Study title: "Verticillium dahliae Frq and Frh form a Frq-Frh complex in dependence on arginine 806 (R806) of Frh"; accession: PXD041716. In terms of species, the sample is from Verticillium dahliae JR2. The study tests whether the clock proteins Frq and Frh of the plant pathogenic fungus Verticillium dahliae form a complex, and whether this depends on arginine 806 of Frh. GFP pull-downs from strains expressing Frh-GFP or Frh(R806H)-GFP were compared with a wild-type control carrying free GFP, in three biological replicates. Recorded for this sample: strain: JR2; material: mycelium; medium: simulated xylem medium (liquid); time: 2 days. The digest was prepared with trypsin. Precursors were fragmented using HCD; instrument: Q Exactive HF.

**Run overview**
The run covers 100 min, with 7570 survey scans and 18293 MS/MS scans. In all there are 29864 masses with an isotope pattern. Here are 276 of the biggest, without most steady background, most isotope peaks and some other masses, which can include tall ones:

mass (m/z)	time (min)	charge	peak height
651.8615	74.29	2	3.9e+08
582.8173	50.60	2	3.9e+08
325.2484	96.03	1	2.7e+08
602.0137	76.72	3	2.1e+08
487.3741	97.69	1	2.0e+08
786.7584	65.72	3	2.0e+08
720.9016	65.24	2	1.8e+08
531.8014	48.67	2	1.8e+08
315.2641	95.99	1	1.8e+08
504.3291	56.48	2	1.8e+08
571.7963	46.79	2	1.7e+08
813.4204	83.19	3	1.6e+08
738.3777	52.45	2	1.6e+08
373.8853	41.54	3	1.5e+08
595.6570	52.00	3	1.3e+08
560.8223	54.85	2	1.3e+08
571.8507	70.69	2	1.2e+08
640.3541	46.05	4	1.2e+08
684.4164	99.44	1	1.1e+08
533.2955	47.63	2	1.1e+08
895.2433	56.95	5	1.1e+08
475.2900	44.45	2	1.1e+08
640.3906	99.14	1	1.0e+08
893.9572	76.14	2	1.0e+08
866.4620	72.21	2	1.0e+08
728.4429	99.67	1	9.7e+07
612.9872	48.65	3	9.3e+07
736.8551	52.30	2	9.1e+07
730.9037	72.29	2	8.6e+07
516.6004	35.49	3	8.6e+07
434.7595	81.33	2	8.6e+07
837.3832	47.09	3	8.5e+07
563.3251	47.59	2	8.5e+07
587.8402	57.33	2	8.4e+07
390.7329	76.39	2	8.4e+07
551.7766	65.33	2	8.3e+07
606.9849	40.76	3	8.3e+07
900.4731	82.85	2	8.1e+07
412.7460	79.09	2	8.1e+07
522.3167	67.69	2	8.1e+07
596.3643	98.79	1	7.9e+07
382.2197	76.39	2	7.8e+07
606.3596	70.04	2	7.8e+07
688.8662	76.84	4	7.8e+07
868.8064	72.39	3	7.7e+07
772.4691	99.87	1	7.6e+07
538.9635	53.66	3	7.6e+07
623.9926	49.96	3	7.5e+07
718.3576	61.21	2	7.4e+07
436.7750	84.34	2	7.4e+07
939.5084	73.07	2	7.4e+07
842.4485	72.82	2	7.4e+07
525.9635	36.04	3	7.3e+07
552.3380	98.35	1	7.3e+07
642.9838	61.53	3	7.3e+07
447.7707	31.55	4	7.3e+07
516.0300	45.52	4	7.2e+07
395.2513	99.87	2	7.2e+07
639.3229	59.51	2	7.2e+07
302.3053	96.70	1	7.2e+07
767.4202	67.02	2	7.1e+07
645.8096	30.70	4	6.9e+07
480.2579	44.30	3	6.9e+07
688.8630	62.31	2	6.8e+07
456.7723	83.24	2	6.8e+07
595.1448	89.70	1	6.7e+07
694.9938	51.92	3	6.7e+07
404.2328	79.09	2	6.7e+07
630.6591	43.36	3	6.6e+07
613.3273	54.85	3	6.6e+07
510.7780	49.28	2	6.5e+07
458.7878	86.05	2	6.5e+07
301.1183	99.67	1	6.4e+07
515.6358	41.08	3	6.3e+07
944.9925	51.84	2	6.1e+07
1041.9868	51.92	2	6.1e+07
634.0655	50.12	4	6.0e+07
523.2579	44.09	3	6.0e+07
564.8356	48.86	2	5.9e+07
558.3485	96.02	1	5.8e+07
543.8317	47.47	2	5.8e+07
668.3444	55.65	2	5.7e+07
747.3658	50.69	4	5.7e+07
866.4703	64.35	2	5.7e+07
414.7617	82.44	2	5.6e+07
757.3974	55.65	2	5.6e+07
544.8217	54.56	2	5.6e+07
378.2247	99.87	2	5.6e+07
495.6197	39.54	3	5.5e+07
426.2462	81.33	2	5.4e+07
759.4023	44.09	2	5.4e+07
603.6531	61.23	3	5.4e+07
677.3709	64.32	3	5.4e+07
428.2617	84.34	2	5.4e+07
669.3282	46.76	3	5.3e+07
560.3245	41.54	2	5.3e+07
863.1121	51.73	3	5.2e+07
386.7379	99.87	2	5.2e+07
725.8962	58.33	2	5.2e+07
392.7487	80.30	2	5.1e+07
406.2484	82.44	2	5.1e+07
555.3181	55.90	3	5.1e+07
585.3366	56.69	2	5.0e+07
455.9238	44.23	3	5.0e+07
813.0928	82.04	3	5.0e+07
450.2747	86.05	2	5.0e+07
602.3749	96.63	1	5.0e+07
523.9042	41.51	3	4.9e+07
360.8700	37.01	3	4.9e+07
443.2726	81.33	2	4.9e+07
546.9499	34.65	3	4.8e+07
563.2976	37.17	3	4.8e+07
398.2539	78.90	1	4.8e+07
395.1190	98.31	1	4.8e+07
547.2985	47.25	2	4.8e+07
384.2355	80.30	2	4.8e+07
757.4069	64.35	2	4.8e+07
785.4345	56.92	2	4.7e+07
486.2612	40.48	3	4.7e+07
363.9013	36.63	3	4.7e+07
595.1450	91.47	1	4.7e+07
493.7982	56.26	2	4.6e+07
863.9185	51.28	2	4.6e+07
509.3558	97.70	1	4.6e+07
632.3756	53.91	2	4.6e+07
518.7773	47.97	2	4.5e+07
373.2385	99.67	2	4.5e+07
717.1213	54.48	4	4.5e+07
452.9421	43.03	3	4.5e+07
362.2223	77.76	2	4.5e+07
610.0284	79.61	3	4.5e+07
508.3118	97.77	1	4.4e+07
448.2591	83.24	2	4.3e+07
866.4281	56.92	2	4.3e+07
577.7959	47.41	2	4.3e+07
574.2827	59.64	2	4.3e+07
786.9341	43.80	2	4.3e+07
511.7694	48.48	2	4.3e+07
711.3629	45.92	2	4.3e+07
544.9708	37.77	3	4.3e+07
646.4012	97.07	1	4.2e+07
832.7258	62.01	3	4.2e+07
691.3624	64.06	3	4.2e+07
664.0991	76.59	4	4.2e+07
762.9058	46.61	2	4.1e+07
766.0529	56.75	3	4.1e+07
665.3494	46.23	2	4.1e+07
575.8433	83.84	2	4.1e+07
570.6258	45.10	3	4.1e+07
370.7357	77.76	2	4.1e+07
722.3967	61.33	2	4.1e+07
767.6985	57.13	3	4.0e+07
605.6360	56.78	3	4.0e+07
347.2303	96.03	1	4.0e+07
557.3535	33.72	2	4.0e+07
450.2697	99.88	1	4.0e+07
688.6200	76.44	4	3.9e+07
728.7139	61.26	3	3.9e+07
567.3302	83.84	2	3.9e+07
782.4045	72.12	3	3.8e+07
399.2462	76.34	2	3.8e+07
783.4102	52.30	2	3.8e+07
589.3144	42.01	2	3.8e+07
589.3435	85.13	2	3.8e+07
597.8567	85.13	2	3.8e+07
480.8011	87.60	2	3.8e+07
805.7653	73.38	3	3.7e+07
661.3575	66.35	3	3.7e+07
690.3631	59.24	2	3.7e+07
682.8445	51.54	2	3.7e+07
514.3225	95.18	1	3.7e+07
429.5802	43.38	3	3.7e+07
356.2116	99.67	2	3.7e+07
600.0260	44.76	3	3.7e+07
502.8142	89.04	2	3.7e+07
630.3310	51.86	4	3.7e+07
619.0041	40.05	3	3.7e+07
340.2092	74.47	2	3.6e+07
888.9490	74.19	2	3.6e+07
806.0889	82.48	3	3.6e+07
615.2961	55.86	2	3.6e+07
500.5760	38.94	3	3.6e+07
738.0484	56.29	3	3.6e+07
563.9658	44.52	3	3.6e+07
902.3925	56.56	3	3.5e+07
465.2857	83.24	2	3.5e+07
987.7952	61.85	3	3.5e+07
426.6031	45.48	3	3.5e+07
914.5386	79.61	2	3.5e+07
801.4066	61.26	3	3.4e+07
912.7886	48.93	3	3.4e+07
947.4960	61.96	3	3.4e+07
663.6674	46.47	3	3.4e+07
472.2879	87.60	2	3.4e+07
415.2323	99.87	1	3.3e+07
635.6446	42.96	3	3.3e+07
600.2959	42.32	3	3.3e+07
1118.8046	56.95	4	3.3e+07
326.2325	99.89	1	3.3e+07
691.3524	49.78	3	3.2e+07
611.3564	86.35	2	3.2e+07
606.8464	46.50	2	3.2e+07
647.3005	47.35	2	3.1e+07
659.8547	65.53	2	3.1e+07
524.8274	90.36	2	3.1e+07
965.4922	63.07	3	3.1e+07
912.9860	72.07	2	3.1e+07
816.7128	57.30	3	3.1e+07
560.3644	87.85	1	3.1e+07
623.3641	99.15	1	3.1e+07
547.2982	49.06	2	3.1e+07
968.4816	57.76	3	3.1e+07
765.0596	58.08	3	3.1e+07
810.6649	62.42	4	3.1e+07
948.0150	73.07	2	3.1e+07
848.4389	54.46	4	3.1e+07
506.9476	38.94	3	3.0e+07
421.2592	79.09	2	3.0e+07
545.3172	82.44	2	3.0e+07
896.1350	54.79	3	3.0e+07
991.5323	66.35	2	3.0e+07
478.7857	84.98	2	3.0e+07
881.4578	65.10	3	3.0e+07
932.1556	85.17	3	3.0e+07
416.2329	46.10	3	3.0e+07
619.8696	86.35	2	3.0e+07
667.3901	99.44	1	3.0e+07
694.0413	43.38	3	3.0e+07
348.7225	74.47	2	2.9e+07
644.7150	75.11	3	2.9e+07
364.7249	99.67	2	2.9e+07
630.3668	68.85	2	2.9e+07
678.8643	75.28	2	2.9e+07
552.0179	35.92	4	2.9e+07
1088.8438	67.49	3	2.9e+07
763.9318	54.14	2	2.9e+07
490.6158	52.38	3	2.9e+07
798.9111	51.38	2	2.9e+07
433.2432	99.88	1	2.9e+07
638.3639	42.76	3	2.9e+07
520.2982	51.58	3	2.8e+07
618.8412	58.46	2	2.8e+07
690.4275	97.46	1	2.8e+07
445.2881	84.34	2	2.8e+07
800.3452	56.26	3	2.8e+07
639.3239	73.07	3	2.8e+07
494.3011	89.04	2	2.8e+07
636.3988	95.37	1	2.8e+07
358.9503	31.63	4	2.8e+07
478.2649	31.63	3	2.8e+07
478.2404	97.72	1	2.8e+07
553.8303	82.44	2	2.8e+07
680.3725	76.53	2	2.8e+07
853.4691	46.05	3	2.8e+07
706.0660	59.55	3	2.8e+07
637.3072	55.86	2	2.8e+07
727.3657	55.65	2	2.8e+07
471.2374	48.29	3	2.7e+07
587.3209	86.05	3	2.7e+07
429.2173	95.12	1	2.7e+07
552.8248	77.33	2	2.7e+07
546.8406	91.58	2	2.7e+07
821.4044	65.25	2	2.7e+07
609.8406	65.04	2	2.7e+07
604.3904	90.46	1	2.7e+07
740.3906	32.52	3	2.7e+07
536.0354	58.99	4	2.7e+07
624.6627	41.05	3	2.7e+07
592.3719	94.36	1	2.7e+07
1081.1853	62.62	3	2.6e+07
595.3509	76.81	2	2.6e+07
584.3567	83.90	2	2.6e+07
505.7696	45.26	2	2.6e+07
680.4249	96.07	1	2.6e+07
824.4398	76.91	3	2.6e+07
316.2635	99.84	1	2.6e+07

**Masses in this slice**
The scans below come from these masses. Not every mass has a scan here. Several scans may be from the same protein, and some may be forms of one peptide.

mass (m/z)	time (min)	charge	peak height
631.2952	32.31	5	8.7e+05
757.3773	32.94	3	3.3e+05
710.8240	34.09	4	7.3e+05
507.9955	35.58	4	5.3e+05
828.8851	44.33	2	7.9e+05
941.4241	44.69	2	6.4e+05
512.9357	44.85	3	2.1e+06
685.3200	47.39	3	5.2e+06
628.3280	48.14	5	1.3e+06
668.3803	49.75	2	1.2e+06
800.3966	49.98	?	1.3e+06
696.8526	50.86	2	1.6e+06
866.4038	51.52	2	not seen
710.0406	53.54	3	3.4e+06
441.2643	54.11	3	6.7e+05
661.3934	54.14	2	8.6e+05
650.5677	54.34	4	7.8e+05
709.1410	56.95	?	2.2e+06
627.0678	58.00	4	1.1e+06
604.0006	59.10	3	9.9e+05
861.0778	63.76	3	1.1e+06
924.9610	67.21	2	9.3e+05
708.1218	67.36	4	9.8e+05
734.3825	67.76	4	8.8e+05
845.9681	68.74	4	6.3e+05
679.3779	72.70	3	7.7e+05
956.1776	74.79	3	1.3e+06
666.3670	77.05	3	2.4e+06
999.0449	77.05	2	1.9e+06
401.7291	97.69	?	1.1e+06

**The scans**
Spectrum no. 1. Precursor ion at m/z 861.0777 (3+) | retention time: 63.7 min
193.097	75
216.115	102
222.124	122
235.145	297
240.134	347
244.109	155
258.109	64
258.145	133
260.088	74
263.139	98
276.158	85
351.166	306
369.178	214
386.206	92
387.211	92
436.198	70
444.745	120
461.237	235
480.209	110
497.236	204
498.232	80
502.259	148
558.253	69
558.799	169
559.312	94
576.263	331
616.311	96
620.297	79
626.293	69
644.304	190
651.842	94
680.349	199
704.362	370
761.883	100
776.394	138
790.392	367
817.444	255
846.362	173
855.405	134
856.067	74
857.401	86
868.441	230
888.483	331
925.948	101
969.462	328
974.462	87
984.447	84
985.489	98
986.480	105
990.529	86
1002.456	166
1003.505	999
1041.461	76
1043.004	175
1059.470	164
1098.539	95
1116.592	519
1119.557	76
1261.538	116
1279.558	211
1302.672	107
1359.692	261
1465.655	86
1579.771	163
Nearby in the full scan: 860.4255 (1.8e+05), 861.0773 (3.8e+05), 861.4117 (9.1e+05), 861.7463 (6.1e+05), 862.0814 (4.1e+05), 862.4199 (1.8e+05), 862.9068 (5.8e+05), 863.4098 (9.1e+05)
Fragment assignments: 216.115 (internal GW-CO); 222.124 (b2-H2O); 240.134 (b2); 244.109 (internal GW); 258.109 (internal EQ); 258.145 (y2-H2O); 260.088 (internal SDG); 276.158 (y2); 351.166 (b3-H2O); 369.178 (b3); 386.206 (internal KEQ); 444.745 (y8 2+); 461.237 (y4); 480.209 (b4-NH3); 497.236 (b4); 502.259 (y9 2+); 558.253 (y5-H2O); 558.799 (y10 2+); 576.263 (y5); 616.311 (a5); 626.293 (b5-H2O); 644.304 (b5); 651.842 (y11 2+); 680.349 (y12 2+); 704.362 (y6); 761.883 (y13 2+); 790.392 (y14 2+); 817.444 (y7); 846.362 (b7); 855.405 (precursor-NH3 3+); 868.441 (y16 2+); 888.483 (y8); 925.948 (y17 2+); 969.462 (y18 2+); 974.462 (a9); 984.447 (b9-H2O); 985.489 (y9-H2O); 986.480 (y9-NH3); 1002.456 (b9); 1003.505 (y9); 1041.461 (b10-H2O); 1043.004 (y19 2+); 1059.470 (b10); 1116.592 (y10); 1261.538 (b12-H2O); 1279.558 (b12); 1302.672 (y11); 1359.692 (y12); 1465.655 (b13); 1579.771 (y14)
Putative peptide: [-17.0265]-QKEQFSDGVGYGWIDALKDNAEK 99%

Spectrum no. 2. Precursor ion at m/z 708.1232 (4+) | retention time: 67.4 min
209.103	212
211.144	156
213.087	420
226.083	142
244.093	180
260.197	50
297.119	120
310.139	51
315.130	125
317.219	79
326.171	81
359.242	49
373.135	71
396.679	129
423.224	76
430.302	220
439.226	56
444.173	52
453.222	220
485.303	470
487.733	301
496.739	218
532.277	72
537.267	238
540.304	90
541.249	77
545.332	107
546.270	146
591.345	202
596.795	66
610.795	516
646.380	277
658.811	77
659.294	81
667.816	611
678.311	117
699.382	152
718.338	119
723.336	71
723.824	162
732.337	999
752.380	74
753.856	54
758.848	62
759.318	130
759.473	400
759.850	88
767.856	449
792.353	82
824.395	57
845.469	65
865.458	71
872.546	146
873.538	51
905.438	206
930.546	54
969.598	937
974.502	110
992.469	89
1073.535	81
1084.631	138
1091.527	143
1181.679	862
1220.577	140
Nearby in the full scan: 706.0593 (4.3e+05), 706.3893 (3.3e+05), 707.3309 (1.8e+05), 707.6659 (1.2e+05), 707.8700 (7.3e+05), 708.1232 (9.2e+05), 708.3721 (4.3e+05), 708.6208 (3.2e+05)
Fragment assignments: 209.103 (b2); 211.144 (internal LP); 213.087 (internal PD); 226.083 (internal EN-H2O); 244.093 (internal EN); 260.197 (y2); 297.119 (internal NEA-H2O); 310.139 (internal PDP); 315.130 (internal NEA); 317.219 (y3); 326.171 (internal LPD); 373.135 (internal ENE); 396.679 (b7 2+); 423.224 (internal LPDP); 430.302 (y4); 444.173 (internal ENEA); 453.222 (b8 2+); 485.303 (y9 2+); 487.733 (b9-H2O 2+); 496.739 (b9 2+); 537.267 (b10-H2O 2+); 540.304 (internal PLLTD); 541.249 (b5); 545.332 (y5); 546.270 (b10 2+); 591.345 (y11 2+); 610.795 (b11 2+); 646.380 (y6); 658.811 (b12-H2O 2+); 667.816 (b12 2+); 678.311 (b6); 723.336 (b13-H2O 2+); 723.824 (b13-NH3 2+); 732.337 (b13 2+); 758.848 (b14-H2O 2+); 767.856 (b14 2+); 792.353 (b7); 824.395 (b15 2+); 872.546 (y8); 905.438 (b8); 969.598 (y9); 992.469 (b9); 1073.535 (b10-H2O); 1084.631 (y10); 1181.679 (y11); 1220.577 (b11)
Putative peptide: HAQGFHNLSVENEALPDPLLTDLGLK at M+1 99%

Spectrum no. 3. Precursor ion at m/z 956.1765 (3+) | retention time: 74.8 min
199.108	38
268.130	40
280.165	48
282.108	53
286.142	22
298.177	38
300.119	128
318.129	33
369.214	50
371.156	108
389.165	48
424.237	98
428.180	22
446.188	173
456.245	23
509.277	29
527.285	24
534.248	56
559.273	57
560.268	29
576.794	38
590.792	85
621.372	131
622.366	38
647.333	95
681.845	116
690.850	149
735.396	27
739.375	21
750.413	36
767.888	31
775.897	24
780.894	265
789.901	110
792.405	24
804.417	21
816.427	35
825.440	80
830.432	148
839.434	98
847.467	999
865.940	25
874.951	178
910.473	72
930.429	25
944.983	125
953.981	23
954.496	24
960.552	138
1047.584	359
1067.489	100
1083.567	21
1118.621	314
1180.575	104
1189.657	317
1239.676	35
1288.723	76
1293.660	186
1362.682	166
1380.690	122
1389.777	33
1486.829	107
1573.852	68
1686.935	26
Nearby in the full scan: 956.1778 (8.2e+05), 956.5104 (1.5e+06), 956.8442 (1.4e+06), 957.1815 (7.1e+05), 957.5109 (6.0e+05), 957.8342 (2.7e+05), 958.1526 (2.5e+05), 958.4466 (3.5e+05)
Fragment assignments: 199.108 (internal PT); 268.130 (internal SPT-H2O); 280.165 (internal LSP-H2O); 286.142 (internal SPT); 298.177 (internal LSP); 300.119 (b3-H2O); 318.129 (b3); 369.214 (internal PTVA); 371.156 (b4-H2O); 389.165 (b4); 424.237 (y7 2+); 428.180 (b5-H2O); 446.188 (b5); 527.285 (internal PTVAAS); 534.248 (b10 2+); 559.273 (b6); 560.268 (internal PEGYI); 590.792 (b11 2+); 621.372 (y5); 647.333 (b12 2+); 681.845 (b13-H2O 2+); 690.850 (b13 2+); 739.375 (b14 2+); 750.413 (y6); 780.894 (b15-H2O 2+); 789.901 (b15 2+); 839.434 (b16 2+); 847.467 (y7); 865.940 (b17-H2O 2+); 874.951 (b17 2+); 910.473 (b18 2+); 930.429 (b9); 944.983 (b19-H2O 2+); 953.981 (b19 2+); 960.552 (y8); 1047.584 (y9); 1067.489 (b10); 1118.621 (y10); 1180.575 (b11); 1189.657 (y11); 1239.676 (y23 2+); 1288.723 (y12); 1293.660 (b12); 1362.682 (b13-H2O); 1380.690 (b13); 1389.777 (y13); 1486.829 (y14); 1573.852 (y15); 1686.935 (y16)
Putative peptide: [+42.0106]-SSTAGLFSHHLLSPTVAASLPEGYILR 99%

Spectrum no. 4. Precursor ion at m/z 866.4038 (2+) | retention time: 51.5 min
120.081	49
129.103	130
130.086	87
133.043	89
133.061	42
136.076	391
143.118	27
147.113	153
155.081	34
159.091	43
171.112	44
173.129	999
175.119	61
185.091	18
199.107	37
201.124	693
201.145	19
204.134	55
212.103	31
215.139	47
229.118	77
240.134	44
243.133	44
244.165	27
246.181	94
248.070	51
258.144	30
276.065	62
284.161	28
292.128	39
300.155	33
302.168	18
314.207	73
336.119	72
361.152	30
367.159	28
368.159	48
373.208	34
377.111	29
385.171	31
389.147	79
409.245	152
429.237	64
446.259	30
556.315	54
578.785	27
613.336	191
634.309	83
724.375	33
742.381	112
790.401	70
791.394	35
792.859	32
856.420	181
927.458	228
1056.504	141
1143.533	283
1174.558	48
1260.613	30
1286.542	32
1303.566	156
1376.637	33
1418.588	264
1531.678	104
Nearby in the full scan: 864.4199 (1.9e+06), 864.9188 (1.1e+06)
Fragment assignments: 120.081 (imm. F); 129.103 (y1-H2O); 130.086 (y1-NH3); 133.043 (imm. C(cam)); 136.076 (imm. Y); 147.113 (y1); 173.129 (a2); 201.124 (b2); 229.118 (internal LD); 246.181 (y2); 248.070 (internal C[+57.0215]S); 276.065 (internal DC[+57.0215]); 314.207 (b3); 368.159 (internal GFY); 377.111 (internal C[+57.0215]SE); 389.147 (internal LDC[+57.0215]); 409.245 (y3); 429.237 (b4); 556.315 (y4); 613.336 (y5); 724.375 (y6-H2O); 742.381 (y6); 856.420 (y7); 927.458 (y8); 1056.504 (y9); 1143.533 (y10); 1286.542 (y11-NH3); 1303.566 (y11); 1418.588 (y12); 1531.678 (y13)
Putative peptide: SILDC[+57.0215]SEANEGFYVK 99%

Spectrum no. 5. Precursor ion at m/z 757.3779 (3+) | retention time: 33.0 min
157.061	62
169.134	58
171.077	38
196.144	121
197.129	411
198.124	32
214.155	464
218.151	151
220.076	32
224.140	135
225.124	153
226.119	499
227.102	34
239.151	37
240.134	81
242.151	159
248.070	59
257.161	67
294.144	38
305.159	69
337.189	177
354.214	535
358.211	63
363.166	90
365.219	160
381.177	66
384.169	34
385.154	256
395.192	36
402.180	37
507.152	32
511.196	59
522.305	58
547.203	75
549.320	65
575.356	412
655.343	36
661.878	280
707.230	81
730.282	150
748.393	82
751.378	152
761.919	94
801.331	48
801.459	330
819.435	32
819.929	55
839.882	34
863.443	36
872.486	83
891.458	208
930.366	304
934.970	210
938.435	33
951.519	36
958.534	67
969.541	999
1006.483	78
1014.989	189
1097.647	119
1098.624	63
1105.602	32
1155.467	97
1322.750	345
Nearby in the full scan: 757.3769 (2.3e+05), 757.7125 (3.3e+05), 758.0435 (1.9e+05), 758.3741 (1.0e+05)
Fragment assignments: 198.124 (internal PQ-CO); 214.155 (a2); 218.151 (y2); 220.076 (internal C[+57.0215]S-CO); 224.140 (b2-H2O); 225.124 (b2-NH3); 226.119 (internal PQ); 227.102 (internal EP); 242.151 (b2); 248.070 (internal C[+57.0215]S); 257.161 (internal QK); 354.214 (internal PQK); 358.211 (internal PLF); 365.219 (y3); 384.169 (b3-H2O); 385.154 (b3-NH3); 395.192 (internal PAPE); 402.180 (b3); 522.305 (internal PQKPA); 549.320 (y10 2+); 575.356 (y5); 655.343 (internal PEPLFA); 661.878 (y12 2+); 730.282 (b7-H2O); 751.378 (precursor-H2O 3+); 761.919 (y14 2+); 801.459 (y7); 819.435 (y15 2+); 839.882 (b16-NH3 2+); 872.486 (y8); 891.458 (y17 2+); 930.366 (b9-H2O); 934.970 (y18 2+); 969.541 (y9); 1006.483 (y19-NH3 2+); 1014.989 (y19 2+); 1097.647 (y10); 1155.467 (b11-H2O); 1322.750 (y12)
Putative peptide: QLC[+57.0215]SGSDAEPQKPAPEPLFAK 99%

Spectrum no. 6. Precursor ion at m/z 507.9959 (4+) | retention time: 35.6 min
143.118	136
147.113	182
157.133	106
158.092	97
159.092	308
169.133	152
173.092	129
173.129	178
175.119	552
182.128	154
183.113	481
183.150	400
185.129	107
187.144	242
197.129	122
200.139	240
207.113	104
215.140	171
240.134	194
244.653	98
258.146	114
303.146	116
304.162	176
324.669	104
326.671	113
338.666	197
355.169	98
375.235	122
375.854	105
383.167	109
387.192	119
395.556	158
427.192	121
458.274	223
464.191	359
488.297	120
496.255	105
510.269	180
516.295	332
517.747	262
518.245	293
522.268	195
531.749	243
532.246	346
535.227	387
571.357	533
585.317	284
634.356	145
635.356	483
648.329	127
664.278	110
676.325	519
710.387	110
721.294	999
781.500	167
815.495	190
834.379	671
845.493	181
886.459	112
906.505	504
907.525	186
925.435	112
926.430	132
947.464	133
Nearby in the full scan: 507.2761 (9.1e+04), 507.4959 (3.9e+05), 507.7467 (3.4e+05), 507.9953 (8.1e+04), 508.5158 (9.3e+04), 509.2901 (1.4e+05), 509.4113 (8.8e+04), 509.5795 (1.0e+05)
Fragment assignments: 158.092 (y1-NH3); 159.092 (imm. W); 175.119 (y1); 200.139 (a2); 304.162 (y2); 383.167 (internal HSSA); 464.191 (y3); 531.749 (b9-H2O 2+); 532.246 (b9-NH3 2+); 535.227 (y4); 664.278 (y5); 676.325 (precursor 3+); 721.294 (y6); 834.379 (y7); 925.435 (b8-H2O); 947.464 (y8)
Putative peptide: QVFWHSSAHILGEAC[+57.0215]ER at M+2 99%

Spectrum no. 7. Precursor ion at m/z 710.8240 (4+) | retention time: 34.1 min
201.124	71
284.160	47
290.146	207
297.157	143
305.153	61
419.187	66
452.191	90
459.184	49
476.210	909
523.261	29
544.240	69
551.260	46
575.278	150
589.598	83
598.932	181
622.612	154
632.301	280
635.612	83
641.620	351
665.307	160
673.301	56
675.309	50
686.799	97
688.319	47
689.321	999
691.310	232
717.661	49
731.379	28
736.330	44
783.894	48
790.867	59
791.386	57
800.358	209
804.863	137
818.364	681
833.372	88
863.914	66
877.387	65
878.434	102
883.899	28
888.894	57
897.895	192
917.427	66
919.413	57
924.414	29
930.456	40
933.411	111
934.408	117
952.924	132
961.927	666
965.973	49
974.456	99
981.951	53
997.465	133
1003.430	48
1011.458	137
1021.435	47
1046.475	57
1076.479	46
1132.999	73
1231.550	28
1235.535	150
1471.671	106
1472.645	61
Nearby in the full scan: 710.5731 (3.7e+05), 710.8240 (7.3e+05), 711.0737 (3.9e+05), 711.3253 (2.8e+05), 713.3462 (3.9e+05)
Fragment assignments: 290.146 (y2); 419.187 (y3); 459.184 (y4-NH3); 476.210 (y4); 544.240 (b4); 575.278 (y5); 598.932 (b15 3+); 622.612 (b16 3+); 632.301 (y6); 641.620 (b17 3+); 673.301 (b5-H2O); 686.799 (b11 2+); 689.321 (y7); 691.310 (b5); 717.661 (b19 3+); 736.330 (b12 2+); 800.358 (y8-H2O); 804.863 (b13 2+); 818.364 (y8); 833.372 (b14 2+); 877.387 (b6); 888.894 (b15-H2O 2+); 897.895 (b15 2+); 917.427 (y9); 924.414 (b16-H2O 2+); 933.411 (b16 2+); 934.408 (b7); 952.924 (b17-H2O 2+); 961.927 (b17 2+); 974.456 (y10); 981.951 (y20 2+); 1003.430 (b8-H2O); 1011.458 (b18 2+); 1021.435 (b8); 1132.999 (b21 2+); 1231.550 (y13); 1235.535 (b10); 1471.671 (b12)
Putative peptide: EREEFWGSVDHVHGEAGVEGGVGEDR at M+1 99%

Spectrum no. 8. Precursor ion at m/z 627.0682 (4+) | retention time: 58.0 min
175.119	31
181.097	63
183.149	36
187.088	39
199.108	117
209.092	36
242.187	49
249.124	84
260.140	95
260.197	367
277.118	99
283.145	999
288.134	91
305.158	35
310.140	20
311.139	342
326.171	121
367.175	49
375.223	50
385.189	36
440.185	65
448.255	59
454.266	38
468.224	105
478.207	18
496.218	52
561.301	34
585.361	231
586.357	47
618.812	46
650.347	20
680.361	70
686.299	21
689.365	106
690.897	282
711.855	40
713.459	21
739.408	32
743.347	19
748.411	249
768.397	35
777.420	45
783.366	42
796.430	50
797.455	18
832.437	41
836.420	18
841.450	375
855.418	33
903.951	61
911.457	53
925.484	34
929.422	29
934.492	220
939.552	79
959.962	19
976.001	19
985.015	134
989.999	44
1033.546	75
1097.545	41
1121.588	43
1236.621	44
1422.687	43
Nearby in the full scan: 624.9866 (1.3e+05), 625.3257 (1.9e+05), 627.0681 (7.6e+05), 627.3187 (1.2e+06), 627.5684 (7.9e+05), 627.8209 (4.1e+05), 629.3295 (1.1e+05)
Fragment assignments: 181.097 (internal PT-H2O); 199.108 (internal PT); 242.187 (y2-H2O); 249.124 (internal FE-CO); 260.140 (internal TW-CO); 260.197 (y2); 277.118 (internal FE); 283.145 (a2); 288.134 (internal TW); 311.139 (b2); 326.171 (internal VPE); 367.175 (internal PTW-H2O); 375.223 (y3); 385.189 (internal PTW); 440.185 (b3); 454.266 (internal VPEK); 561.301 (y14 3+); 585.361 (y5); 680.361 (internal PEKPLD); 686.299 (internal PTWWD); 689.365 (y17 3+); 690.897 (y12 2+); 713.459 (y6); 739.408 (y13-H2O 2+); 748.411 (y13 2+); 832.437 (y14-H2O 2+); 841.450 (y14 2+); 925.484 (y15-H2O 2+); 934.492 (y15 2+); 939.552 (y8); 976.001 (y16-H2O 2+); 985.015 (y16 2+); 1033.546 (y17 2+)
Putative peptide: YFEPTWWDGERVPEKPLDLK 99%

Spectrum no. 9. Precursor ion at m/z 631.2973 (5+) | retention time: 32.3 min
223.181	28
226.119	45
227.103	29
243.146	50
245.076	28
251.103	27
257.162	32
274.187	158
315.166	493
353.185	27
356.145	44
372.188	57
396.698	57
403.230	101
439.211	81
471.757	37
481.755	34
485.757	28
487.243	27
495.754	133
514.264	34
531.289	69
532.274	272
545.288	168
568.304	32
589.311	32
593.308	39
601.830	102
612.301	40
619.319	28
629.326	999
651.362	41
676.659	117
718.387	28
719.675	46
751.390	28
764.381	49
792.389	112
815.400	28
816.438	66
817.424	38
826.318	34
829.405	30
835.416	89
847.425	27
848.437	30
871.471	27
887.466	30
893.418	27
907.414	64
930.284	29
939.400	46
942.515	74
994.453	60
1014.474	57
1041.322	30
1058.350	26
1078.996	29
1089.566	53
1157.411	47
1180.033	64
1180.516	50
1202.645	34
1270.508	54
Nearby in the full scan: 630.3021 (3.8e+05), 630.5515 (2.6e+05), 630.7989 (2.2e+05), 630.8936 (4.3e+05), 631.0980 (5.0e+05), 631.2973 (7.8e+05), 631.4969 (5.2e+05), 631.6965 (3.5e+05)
Fragment assignments: 226.119 (b2-NH3); 227.103 (internal EP); 243.146 (b2); 245.076 (internal DE); 257.162 (y2-NH3); 274.187 (y2); 315.166 (y5 2+); 353.185 (b6 2+); 356.145 (internal PEE); 372.188 (b3); 396.698 (y6 2+); 403.230 (y3); 439.211 (b8 2+); 487.243 (b9-NH3 2+); 495.754 (b9 2+); 514.264 (y4-H2O); 532.274 (y4); 545.288 (b10 2+); 568.304 (b5); 601.830 (b11 2+); 612.301 (y5-NH3); 619.319 (internal PVHGDL); 629.326 (y5); 651.362 (b12 2+); 676.659 (b18 3+); 719.675 (b19 3+); 792.389 (y6); 848.437 (b15 2+); 907.414 (y7); 994.453 (y8); 1014.474 (b18 2+); 1078.996 (b19 2+); 1089.566 (b10); 1180.033 (b21 2+); 1202.645 (b11)
Putative peptide: NKEPVHGDLVLVQHEGC[+57.0215]DESDYPEEVR at M+2 99%

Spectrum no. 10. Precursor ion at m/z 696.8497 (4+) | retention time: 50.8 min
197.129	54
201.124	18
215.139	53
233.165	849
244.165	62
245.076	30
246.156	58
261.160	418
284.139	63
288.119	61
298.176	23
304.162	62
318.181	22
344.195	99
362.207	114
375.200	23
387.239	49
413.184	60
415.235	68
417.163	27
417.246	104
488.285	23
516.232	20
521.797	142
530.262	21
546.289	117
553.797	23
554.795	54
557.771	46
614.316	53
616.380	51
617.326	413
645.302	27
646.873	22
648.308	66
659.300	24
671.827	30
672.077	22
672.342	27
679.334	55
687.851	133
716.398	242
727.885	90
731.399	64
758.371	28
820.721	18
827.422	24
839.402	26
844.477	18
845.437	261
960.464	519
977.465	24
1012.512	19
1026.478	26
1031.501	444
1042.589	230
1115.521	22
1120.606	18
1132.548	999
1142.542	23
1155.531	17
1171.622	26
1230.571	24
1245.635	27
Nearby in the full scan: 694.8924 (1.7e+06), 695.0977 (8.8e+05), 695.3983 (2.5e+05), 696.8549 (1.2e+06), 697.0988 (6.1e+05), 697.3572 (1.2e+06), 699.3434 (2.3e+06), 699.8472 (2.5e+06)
Fragment assignments: 197.129 (b2); 246.156 (y2); 375.200 (y3); 488.285 (y4); 521.797 (y9 2+); 616.380 (y5); 671.827 (y24 4+); 672.077 (y24 4+ isotope); 727.885 (y12 2+); 731.399 (y6); 758.371 (y20 3+); 839.402 (y22 3+); 844.477 (y7); 1042.589 (y9); 1155.531 (b11); 1171.622 (y10)
Putative peptide: VPAGWNDKESASSPWEPTLDKLEAR at M+1 90%

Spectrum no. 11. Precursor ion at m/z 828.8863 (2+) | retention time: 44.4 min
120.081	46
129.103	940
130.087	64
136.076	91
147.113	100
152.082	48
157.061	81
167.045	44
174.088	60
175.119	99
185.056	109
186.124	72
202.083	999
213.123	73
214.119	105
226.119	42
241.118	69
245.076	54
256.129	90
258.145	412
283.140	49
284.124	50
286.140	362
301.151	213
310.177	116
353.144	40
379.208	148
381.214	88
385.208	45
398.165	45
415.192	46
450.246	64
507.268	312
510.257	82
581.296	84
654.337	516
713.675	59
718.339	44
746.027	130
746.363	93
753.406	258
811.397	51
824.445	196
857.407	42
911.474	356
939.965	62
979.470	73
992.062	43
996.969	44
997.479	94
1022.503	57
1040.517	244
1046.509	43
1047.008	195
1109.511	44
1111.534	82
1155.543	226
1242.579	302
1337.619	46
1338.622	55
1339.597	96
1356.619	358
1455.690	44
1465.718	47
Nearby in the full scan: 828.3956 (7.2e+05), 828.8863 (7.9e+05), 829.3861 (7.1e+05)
Fragment assignments: 120.081 (imm. F); 174.088 (a2); 175.119 (y1); 185.056 (b2-NH3); 186.124 (internal NV-CO); 202.083 (b2); 214.119 (internal NV); 245.076 (internal DE); 258.145 (internal SAV); 283.140 (b3-H2O); 284.124 (b3-NH3); 301.151 (b3); 379.208 (y3); 398.165 (b4-NH3); 415.192 (b4); 450.246 (y4); 507.268 (y5); 654.337 (y6); 753.406 (y7); 824.445 (y8); 911.474 (y9); 1022.503 (y10-H2O); 1040.517 (y10); 1155.543 (y11); 1242.579 (y12); 1339.597 (y13-NH3); 1356.619 (y13); 1455.690 (y14)
Putative peptide: SNVNSDESAVFGAGFR 99%

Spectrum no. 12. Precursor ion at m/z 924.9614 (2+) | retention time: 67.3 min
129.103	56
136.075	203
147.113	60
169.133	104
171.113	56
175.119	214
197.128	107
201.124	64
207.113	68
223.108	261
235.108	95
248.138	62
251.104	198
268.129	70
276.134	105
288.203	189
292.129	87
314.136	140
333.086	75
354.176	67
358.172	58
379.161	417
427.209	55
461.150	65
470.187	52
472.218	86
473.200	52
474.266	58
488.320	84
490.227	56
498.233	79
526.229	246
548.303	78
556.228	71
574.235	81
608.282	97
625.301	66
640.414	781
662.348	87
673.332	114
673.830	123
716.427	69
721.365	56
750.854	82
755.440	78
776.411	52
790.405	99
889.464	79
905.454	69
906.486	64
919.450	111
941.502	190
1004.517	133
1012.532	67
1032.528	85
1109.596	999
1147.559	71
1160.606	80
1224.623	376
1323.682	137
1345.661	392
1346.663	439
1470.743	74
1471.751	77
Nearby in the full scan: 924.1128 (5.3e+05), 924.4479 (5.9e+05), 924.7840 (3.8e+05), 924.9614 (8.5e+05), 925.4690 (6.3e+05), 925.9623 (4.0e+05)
Fragment assignments: 136.075 (imm. Y); 175.119 (y1); 223.108 (a2); 248.138 (internal QF-CO); 251.104 (b2); 276.134 (internal QF); 288.203 (y2); 292.129 (internal YQ); 379.161 (b3); 470.187 (internal PAGED); 490.227 (internal QFVD); 498.233 (a4); 526.229 (b4); 625.301 (b5); 640.414 (y6); 662.348 (y13 2+); 755.440 (y7); 941.502 (y9); 1109.596 (y11); 1224.623 (y12); 1323.682 (y13)
Putative peptide: SYQFVDPAGEDPAALLR 99%

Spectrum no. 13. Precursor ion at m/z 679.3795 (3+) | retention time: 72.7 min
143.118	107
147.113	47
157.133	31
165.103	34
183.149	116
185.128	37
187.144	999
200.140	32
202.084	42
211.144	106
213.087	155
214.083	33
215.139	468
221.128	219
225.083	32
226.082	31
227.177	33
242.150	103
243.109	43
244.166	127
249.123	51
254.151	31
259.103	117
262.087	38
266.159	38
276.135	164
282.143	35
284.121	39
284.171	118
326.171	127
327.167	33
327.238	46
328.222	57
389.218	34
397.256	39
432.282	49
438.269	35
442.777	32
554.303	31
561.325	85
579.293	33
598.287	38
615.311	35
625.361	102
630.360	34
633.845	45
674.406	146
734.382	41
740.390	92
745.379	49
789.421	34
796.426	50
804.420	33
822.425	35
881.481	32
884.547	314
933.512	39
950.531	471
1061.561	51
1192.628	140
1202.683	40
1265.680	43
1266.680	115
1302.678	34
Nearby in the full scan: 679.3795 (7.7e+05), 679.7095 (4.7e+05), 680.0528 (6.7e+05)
Fragment assignments: 147.113 (y1); 157.133 (internal LA-CO); 183.149 (internal PL-CO); 185.128 (internal LA); 187.144 (a2); 211.144 (internal PL); 215.139 (b2); 227.177 (internal LL); 242.150 (internal LAG); 243.109 (internal QN); 266.159 (y2-H2O); 276.135 (internal FQ); 284.171 (y2); 326.171 (internal PLD); 328.222 (b3); 389.218 (internal IFQ); 397.256 (y3); 438.269 (b5-H2O); 625.361 (y5); 734.382 (y12 2+); 740.390 (y6); 933.512 (y8-NH3); 950.531 (y8); 1061.561 (y9-NH3); 1192.628 (y10); 1302.678 (y11-H2O)
Putative peptide: TLLAGIFQNQPLDEVLHK 99%

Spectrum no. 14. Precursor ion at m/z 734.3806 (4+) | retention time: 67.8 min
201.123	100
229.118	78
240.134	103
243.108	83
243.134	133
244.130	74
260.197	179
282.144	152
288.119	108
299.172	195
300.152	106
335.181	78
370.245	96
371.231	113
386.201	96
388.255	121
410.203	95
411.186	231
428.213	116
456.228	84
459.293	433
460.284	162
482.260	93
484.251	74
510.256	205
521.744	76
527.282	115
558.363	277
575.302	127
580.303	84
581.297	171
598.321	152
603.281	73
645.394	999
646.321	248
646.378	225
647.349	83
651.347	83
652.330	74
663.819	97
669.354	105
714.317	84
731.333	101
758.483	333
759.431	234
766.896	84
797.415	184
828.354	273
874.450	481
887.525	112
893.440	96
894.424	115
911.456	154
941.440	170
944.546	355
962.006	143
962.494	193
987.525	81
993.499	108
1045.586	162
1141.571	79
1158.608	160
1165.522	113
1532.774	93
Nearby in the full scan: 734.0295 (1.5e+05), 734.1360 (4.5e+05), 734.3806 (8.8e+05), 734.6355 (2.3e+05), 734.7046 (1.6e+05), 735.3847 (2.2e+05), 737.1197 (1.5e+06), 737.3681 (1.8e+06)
Fragment assignments: 201.123 (internal IS); 229.118 (internal EV); 243.108 (internal QN); 243.134 (internal LE); 244.130 (internal DK); 260.197 (y2); 282.144 (b3-NH3); 288.119 (internal TGE); 299.172 (b3); 370.245 (y3-H2O); 371.231 (y3-NH3); 386.201 (internal SVAQ); 388.255 (y3); 410.203 (b4-H2O); 411.186 (b4-NH3); 428.213 (b4); 459.293 (y4); 510.256 (b5-NH3); 527.282 (b5); 558.363 (y5); 580.303 (b6-H2O); 581.297 (b6-NH3); 598.321 (b6); 645.394 (y6); 651.347 (b7-H2O); 652.330 (b7-NH3); 669.354 (b7); 758.483 (y7); 766.896 (y15 2+); 797.415 (b8); 887.525 (y8); 893.440 (b9-H2O); 894.424 (b9-NH3); 911.456 (b9); 944.546 (y9); 962.006 (y18 2+); 993.499 (b10-NH3); 1045.586 (y10); 1532.774 (y15)
Putative peptide: QGLEVAAQNVFDKPN[+0.9840]GAFTGEISVAQLK at M+2 90%

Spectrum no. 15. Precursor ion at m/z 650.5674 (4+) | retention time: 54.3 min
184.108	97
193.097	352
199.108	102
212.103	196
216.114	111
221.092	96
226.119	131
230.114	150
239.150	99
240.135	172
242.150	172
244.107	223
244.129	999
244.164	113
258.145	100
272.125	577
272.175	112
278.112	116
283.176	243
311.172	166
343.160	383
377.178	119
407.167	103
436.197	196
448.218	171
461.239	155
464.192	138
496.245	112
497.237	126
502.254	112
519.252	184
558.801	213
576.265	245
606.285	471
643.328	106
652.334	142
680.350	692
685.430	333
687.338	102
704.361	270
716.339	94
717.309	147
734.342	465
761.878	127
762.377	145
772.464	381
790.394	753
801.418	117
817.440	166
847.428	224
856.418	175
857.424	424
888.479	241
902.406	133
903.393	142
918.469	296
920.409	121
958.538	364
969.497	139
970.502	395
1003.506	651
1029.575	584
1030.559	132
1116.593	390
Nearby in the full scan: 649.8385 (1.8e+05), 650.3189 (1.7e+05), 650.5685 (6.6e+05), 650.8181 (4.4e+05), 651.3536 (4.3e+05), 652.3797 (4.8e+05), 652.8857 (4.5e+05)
Fragment assignments: 239.150 (b2-H2O); 240.135 (b2-NH3); 258.145 (y2-H2O); 272.125 (internal DGV); 278.112 (internal GYG); 461.239 (y4); 464.192 (internal GYGW); 496.245 (b4-H2O); 497.237 (b4-NH3); 502.254 (y9 2+); 558.801 (y10 2+); 576.265 (y5); 643.328 (b5-H2O); 680.350 (y12 2+); 687.338 (y6-NH3); 704.361 (y6); 761.878 (y13 2+); 762.377 (y13 2+ isotope); 790.394 (y14 2+); 817.440 (y7); 888.479 (y8); 902.406 (b8-H2O); 903.393 (b8-NH3); 920.409 (b8); 1003.506 (y9); 1116.593 (y10)
Putative peptide: QKEQFSDGVGYGWIDALKDNAEK at M+1 99%

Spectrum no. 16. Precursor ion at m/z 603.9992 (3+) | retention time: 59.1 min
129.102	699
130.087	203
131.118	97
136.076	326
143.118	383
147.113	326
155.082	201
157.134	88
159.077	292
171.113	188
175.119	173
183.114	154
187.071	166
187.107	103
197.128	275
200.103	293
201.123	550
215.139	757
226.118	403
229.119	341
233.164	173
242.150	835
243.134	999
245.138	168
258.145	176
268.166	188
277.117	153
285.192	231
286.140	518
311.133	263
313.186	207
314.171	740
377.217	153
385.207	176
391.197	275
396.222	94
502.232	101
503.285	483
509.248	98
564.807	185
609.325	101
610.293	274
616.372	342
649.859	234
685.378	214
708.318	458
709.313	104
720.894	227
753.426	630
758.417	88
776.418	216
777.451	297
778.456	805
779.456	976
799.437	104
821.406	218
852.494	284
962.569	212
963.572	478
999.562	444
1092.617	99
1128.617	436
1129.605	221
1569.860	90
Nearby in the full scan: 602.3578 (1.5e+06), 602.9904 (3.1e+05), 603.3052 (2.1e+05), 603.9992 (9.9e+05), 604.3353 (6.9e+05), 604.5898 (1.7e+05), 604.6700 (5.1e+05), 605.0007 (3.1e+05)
Fragment assignments: 129.102 (y1-H2O); 130.087 (y1-NH3); 147.113 (y1); 200.103 (internal AAG); 242.150 (b3); 258.145 (y2-H2O); 313.186 (internal ALQ); 377.217 (y7 2+); 503.285 (y5); 564.807 (y10 2+); 616.372 (y6); 649.859 (y12 2+); 685.378 (y13 2+); 720.894 (y14 2+); 753.426 (y7); 776.418 (y15-NH3 2+); 852.494 (y8); 999.562 (y9); 1128.617 (y10)
Putative peptide: GALQAAGIEFVHIGGLEK 99%

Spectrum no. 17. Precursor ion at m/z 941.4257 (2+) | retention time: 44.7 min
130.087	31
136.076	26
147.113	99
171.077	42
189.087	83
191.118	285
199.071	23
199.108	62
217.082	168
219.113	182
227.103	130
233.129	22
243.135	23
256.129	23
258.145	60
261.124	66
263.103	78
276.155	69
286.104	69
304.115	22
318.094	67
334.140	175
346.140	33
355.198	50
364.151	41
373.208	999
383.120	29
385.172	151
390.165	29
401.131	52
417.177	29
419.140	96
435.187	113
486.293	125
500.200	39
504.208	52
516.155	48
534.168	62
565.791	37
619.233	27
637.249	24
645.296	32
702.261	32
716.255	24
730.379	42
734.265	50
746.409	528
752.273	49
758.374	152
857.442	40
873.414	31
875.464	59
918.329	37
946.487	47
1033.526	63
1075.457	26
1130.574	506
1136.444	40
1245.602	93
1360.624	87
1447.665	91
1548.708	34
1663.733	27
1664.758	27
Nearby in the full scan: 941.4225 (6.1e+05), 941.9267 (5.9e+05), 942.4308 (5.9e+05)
Fragment assignments: 130.087 (y1-NH3); 136.076 (imm. Y); 147.113 (y1); 171.077 (internal TS-H2O); 189.087 (internal TS); 191.118 (a2); 199.071 (internal DT-H2O); 199.108 (internal EP-CO); 217.082 (internal DT); 219.113 (b2); 227.103 (internal EP); 233.129 (internal PY-CO); 256.129 (internal PSA); 258.145 (y2-H2O); 261.124 (internal PY); 263.103 (internal FD); 276.155 (y2); 286.104 (internal DTS-H2O); 304.115 (internal DTS); 318.094 (internal SDD); 334.140 (b3); 346.140 (internal FDT-H2O); 355.198 (y3-H2O); 364.151 (internal FDT); 373.208 (y3); 385.172 (internal PSAE); 390.165 (internal EPY); 417.177 (b4-H2O); 419.140 (internal DTSD); 435.187 (b4); 486.293 (y4); 504.208 (b5-H2O); 565.791 (y10 2+); 619.233 (b6-H2O); 637.249 (b6); 734.265 (b7-H2O); 746.409 (y6); 752.273 (b7); 857.442 (y7-H2O); 946.487 (y8); 1033.526 (y9); 1130.574 (y10); 1136.444 (b11); 1245.602 (y11); 1360.624 (y12); 1447.665 (y13); 1548.708 (y14); 1663.733 (y15)
Putative peptide: AFDTSDDPSAEPYLPEK 99%

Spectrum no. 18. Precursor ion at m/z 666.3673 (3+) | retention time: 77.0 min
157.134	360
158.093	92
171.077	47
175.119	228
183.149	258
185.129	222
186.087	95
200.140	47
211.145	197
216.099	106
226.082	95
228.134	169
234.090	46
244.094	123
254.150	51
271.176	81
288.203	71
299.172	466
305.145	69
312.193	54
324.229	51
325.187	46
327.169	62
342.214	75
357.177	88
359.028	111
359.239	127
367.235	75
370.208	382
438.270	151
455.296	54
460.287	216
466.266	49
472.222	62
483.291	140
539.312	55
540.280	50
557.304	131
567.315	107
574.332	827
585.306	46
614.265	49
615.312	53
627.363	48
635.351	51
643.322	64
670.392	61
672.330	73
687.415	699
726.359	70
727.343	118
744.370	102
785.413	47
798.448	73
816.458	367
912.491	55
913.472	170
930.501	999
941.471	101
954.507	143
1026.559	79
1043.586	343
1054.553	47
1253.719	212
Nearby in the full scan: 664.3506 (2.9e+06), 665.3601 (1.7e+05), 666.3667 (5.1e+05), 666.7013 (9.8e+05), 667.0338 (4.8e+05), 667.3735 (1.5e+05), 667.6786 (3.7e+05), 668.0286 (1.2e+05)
Fragment assignments: 157.134 (a2); 158.093 (y1-NH3); 175.119 (y1); 183.149 (internal PL-CO); 185.129 (b2); 186.087 (internal NA); 200.140 (internal LN-CO); 211.145 (internal PL); 216.099 (internal NT); 226.082 (internal NE-H2O); 228.134 (internal LN); 244.094 (internal NE); 271.176 (a3); 288.203 (y2); 299.172 (b3); 312.193 (internal TPL); 324.229 (internal PLI); 342.214 (y3-NH3); 357.177 (internal INE); 359.239 (y3); 370.208 (b4); 438.270 (internal PLIN); 455.296 (a5); 460.287 (y4); 466.266 (b5-NH3); 472.222 (internal LC[+57.0215]TP); 483.291 (b5); 557.304 (y5-NH3); 567.315 (internal PLINE); 574.332 (y5); 627.363 (y11 2+); 643.322 (b6); 670.392 (y6-NH3); 687.415 (y6); 726.359 (b7-H2O); 727.343 (b7-NH3); 744.370 (b7); 798.448 (y7-H2O); 816.458 (y7); 912.491 (y8-H2O); 913.472 (y8-NH3); 930.501 (y8); 954.507 (b9); 1026.559 (y9-NH3); 1043.586 (y9); 1253.719 (y11)
Putative peptide: ALNALC[+57.0215]TPLINELNTALR 99%

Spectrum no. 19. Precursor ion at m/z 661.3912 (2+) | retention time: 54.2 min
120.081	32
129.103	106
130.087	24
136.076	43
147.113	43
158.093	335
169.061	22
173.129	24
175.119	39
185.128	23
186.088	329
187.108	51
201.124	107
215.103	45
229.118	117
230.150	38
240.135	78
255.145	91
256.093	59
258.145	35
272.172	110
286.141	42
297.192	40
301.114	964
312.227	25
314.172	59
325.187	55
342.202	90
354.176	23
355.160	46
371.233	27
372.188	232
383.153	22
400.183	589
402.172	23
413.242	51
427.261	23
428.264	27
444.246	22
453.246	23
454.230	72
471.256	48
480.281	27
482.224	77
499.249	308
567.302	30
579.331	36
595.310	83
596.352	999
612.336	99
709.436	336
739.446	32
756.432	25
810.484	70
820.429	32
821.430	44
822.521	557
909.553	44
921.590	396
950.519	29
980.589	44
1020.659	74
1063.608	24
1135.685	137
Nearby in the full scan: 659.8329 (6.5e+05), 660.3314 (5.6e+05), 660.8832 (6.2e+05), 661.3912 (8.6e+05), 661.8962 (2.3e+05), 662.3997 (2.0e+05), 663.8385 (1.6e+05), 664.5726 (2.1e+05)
Fragment assignments: 129.103 (y1-H2O); 130.087 (y1-NH3); 147.113 (y1); 201.124 (a2); 229.118 (b2); 342.202 (b3); 413.242 (b4); 739.446 (y7); 810.484 (y8); 909.553 (y9); 980.589 (y10)
Putative peptide: DILAVATAGHLIK 90%

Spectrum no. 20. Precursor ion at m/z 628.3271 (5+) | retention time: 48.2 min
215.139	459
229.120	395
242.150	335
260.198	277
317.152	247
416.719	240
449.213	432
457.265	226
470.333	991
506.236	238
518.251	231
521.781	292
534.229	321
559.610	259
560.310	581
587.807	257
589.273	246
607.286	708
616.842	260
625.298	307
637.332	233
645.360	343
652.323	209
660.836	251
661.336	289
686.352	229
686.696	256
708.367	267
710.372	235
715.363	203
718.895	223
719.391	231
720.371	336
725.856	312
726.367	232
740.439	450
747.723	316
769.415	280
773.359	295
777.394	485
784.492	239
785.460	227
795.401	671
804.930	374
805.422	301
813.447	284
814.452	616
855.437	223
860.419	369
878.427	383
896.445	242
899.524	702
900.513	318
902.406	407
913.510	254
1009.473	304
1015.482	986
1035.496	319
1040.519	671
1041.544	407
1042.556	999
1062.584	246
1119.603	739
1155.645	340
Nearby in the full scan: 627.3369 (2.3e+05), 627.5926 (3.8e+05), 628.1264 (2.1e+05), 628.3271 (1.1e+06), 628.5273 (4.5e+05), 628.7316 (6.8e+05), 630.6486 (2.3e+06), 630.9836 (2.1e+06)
Fragment assignments: 215.139 (internal TL); 260.198 (y2); 449.213 (b4-H2O); 470.333 (y4); 506.236 (b5-H2O); 534.229 (internal PSPDH); 560.310 (y10 2+); 607.286 (b6-H2O); 616.842 (y11 2+); 625.298 (b6); 645.360 (y12 2+); 686.352 (y19 3+); 710.372 (y13-NH3 2+); 715.363 (y20 3+); 718.895 (y13 2+); 719.391 (y13 2+ isotope); 720.371 (b7-H2O); 747.723 (y21 3+); 769.415 (y14 2+); 777.394 (b8-H2O); 784.492 (y7); 795.401 (b8); 804.930 (y15 2+); 878.427 (b9-H2O); 896.445 (b9); 899.524 (y8); 1062.584 (y9); 1119.603 (y10)
Putative peptide: ETVHGTLGTPSPDHVATFGLGYDDAKPIIK at M+1 99%

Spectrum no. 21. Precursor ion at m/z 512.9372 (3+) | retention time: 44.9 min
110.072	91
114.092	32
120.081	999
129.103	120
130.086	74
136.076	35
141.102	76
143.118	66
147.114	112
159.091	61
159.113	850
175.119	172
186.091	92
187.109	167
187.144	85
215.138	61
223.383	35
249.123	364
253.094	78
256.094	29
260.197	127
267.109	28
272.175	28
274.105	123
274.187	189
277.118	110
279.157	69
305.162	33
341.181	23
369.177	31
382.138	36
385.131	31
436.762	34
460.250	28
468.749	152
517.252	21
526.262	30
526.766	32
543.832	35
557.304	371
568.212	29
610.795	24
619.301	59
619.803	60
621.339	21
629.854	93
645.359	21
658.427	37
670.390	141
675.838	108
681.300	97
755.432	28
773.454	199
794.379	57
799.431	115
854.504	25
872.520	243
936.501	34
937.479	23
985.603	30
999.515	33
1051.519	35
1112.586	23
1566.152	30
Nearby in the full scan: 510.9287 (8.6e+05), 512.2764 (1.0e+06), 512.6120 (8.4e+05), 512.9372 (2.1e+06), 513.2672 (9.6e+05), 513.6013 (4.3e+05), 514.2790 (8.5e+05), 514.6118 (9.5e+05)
Fragment assignments: 110.072 (imm. H); 159.091 (imm. W); 159.113 (a2); 175.119 (y1); 187.109 (b2); 253.094 (internal DH); 267.109 (internal HE); 274.187 (y2); 279.157 (y5 2+); 382.138 (internal DHE); 460.250 (y4); 468.749 (y8 2+); 517.252 (y9-H2O 2+); 526.262 (y9 2+); 526.766 (y9 2+ isotope); 557.304 (y5); 568.212 (internal WDHE); 619.301 (y10 2+); 619.803 (y10 2+ isotope); 670.390 (y6); 675.838 (y11 2+); 799.431 (y7); 1051.519 (y9)
Putative peptide: SVLWDHELPGEVR 90%

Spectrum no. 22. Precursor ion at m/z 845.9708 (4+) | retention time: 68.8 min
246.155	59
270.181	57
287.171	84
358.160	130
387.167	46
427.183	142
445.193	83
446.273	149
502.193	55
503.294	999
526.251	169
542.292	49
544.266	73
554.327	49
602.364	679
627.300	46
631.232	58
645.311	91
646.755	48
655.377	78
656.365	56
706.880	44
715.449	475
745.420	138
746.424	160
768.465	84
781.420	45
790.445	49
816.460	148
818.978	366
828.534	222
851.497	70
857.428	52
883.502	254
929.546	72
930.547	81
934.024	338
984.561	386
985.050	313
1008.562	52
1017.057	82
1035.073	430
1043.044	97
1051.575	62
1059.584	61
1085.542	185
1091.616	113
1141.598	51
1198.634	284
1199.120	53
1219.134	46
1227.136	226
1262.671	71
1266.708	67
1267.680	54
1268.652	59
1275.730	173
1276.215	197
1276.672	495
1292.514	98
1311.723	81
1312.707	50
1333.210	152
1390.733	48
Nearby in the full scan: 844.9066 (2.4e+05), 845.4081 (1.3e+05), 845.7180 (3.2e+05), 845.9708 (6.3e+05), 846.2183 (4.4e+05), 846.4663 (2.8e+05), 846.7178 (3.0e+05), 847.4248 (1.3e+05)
Fragment assignments: -
Putative peptide: unknown

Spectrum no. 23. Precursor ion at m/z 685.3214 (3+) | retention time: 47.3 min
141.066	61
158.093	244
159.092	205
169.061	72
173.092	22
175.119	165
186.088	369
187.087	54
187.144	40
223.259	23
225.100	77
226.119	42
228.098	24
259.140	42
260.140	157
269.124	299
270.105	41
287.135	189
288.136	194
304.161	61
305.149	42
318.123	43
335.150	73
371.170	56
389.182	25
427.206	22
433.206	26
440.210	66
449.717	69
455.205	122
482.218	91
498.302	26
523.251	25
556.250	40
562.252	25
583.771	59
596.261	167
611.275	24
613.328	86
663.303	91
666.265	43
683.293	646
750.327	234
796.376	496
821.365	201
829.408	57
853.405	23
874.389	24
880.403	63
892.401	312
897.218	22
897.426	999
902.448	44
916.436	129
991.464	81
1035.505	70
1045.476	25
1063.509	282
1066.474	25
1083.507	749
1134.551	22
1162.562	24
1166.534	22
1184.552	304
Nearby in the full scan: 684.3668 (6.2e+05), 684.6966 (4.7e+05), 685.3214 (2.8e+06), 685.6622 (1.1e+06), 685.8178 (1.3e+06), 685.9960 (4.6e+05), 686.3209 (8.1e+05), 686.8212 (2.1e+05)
Fragment assignments: 158.093 (y1-NH3); 175.119 (y1); 287.135 (y2-NH3); 304.161 (y2); 433.206 (y3); 449.717 (b8-H2O 2+); 498.302 (b4); 523.251 (b9-H2O 2+); 562.252 (y4); 613.328 (b5); 663.303 (y5); 750.327 (y6); 821.365 (y7); 829.408 (b7); 874.389 (y8-H2O); 892.401 (y8); 916.436 (b8); 991.464 (y9); 1035.505 (a9); 1063.509 (b9); 1162.562 (b10)
Putative peptide: RDLLDSESFVAASTEEER 99%

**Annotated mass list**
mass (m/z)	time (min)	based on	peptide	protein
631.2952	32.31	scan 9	NKEPVHGDLVLVQHEGC[+57.0215]DESDYPEEVR at M+2	Peptide hydrolase (A0A2J8EW69)
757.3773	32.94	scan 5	QLC[+57.0215]SGSDAEPQKPAPEPLFAK	Multifunctional tryptophan biosynthesis protein (A0A444S7R9)
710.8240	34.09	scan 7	EREEFWGSVDHVHGEAGVEGGVGEDR at M+1	5'-deoxynucleotidase (A0AA44WLL8)
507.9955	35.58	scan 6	QVFWHSSAHILGEAC[+57.0215]ER at M+2	threonine--tRNA ligase (A0A2J8FLJ8)
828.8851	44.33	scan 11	SNVNSDESAVFGAGFR	Stress protein ORP150 (A0AA45AMW7)
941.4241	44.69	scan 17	AFDTSDDPSAEPYLPEK	asparagine synthase (glutamine-hydrolyzing) (A0A2J8E0F2)
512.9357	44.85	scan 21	SVLWDHELPGEVR	COBW domain-containing protein (A0A2J8ET73)
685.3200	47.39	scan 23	RDLLDSESFVAASTEEER	Stress protein ORP150 (A0AA45AMW7)
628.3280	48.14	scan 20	ETVHGTLGTPSPDHVATFGLGYDDAKPIIK at M+1	Peptide hydrolase (A0A2J8EW69)
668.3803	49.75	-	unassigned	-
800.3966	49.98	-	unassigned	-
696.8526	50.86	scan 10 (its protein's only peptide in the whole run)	VPAGWNDKESASSPWEPTLDKLEAR at M+1	Phosphoglycerate mutase family protein (A0A444RTC0) (rests on one peptide)
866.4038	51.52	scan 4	SILDC[+57.0215]SEANEGFYVK	Glucosamine 6-phosphate N-acetyltransferase (A0A2J8CMR4)
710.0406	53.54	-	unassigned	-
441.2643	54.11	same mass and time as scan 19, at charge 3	DILAVATAGHLIK	CMP/dCMP-type deaminase domain-containing protein (A0AA44WM00)
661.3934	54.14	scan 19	DILAVATAGHLIK	CMP/dCMP-type deaminase domain-containing protein (A0AA44WM00)
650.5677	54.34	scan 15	QKEQFSDGVGYGWIDALKDNAEK at M+1	asparagine synthase (glutamine-hydrolyzing) (A0A2J8E0F2)
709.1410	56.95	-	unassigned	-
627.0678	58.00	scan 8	YFEPTWWDGERVPEKPLDLK	asparagine synthase (glutamine-hydrolyzing) (A0A2J8E0F2)
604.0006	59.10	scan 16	GALQAAGIEFVHIGGLEK	CMP/dCMP-type deaminase domain-containing protein (A0AA44WM00)
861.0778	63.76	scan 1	[-17.0265]-QKEQFSDGVGYGWIDALKDNAEK	asparagine synthase (glutamine-hydrolyzing) (A0A2J8E0F2)
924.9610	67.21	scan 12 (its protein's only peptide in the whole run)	SYQFVDPAGEDPAALLR	Phosphoglycerate mutase family protein (A0A444RTC0) (rests on one peptide)
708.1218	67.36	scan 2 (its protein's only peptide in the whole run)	HAQGFHNLSVENEALPDPLLTDLGLK at M+1	Phosphoglycerate mutase family protein (A0A444RTC0) (rests on one peptide)
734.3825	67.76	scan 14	QGLEVAAQNVFDKPN[+0.9840]GAFTGEISVAQLK at M+2	Triosephosphate isomerase (A0A2J8EY50)
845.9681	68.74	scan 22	unassigned	-
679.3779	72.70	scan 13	TLLAGIFQNQPLDEVLHK	Multifunctional tryptophan biosynthesis protein (A0A444S7R9)
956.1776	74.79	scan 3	[+42.0106]-SSTAGLFSHHLLSPTVAASLPEGYILR	Glucosamine 6-phosphate N-acetyltransferase (A0A2J8CMR4)
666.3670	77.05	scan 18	ALNALC[+57.0215]TPLINELNTALR	Probable enoyl-CoA hydratase, mitochondrial (A0AA45ANS5)
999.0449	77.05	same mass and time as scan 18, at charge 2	ALNALC[+57.0215]TPLINELNTALR	Probable enoyl-CoA hydratase, mitochondrial (A0AA45ANS5)
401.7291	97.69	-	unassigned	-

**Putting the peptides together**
- Scans 1, 8, 15 and 17: 3 peptides of asparagine synthase (glutamine-hydrolyzing) (BJF96_g2587, A0A2J8E0F2). These scans cover residues 192-211, 470-486 and 491-513 of its 584 residues.
- Scans 2, 10 and 12: 3 peptides of Phosphoglycerate mutase family protein (BJF96_g2764, A0A444RTC0). These scans cover residues 10-35, 120-144 and 200-216 of its 255 residues.
- Scans 3 and 4: 2 peptides of Glucosamine 6-phosphate N-acetyltransferase (BJF96_g9473, A0A2J8CMR4). These scans cover residues 2-28 and 139-153 of its 175 residues.
- Scans 5 and 13: 2 peptides of Multifunctional tryptophan biosynthesis protein (VDGE_05739, A0A444S7R9). These scans cover residues 519-539 and 621-638 of its 1551 residues.
- Scans 9 and 20: 2 peptides of Peptide hydrolase (BJF96_g6525, A0A2J8EW69). These scans cover residues 123-149 and 185-214 of its 486 residues.
- Scans 11 and 23: 2 peptides of Stress protein ORP150 (BJF96_g4073, A0AA45AMW7). These scans cover residues 429-444 and 709-726 of its 999 residues.
- Scans 16 and 19: 2 peptides of CMP/dCMP-type deaminase domain-containing protein (BJF96_g2852, A0AA44WM00). These scans cover residues 147-177 of its 177 residues.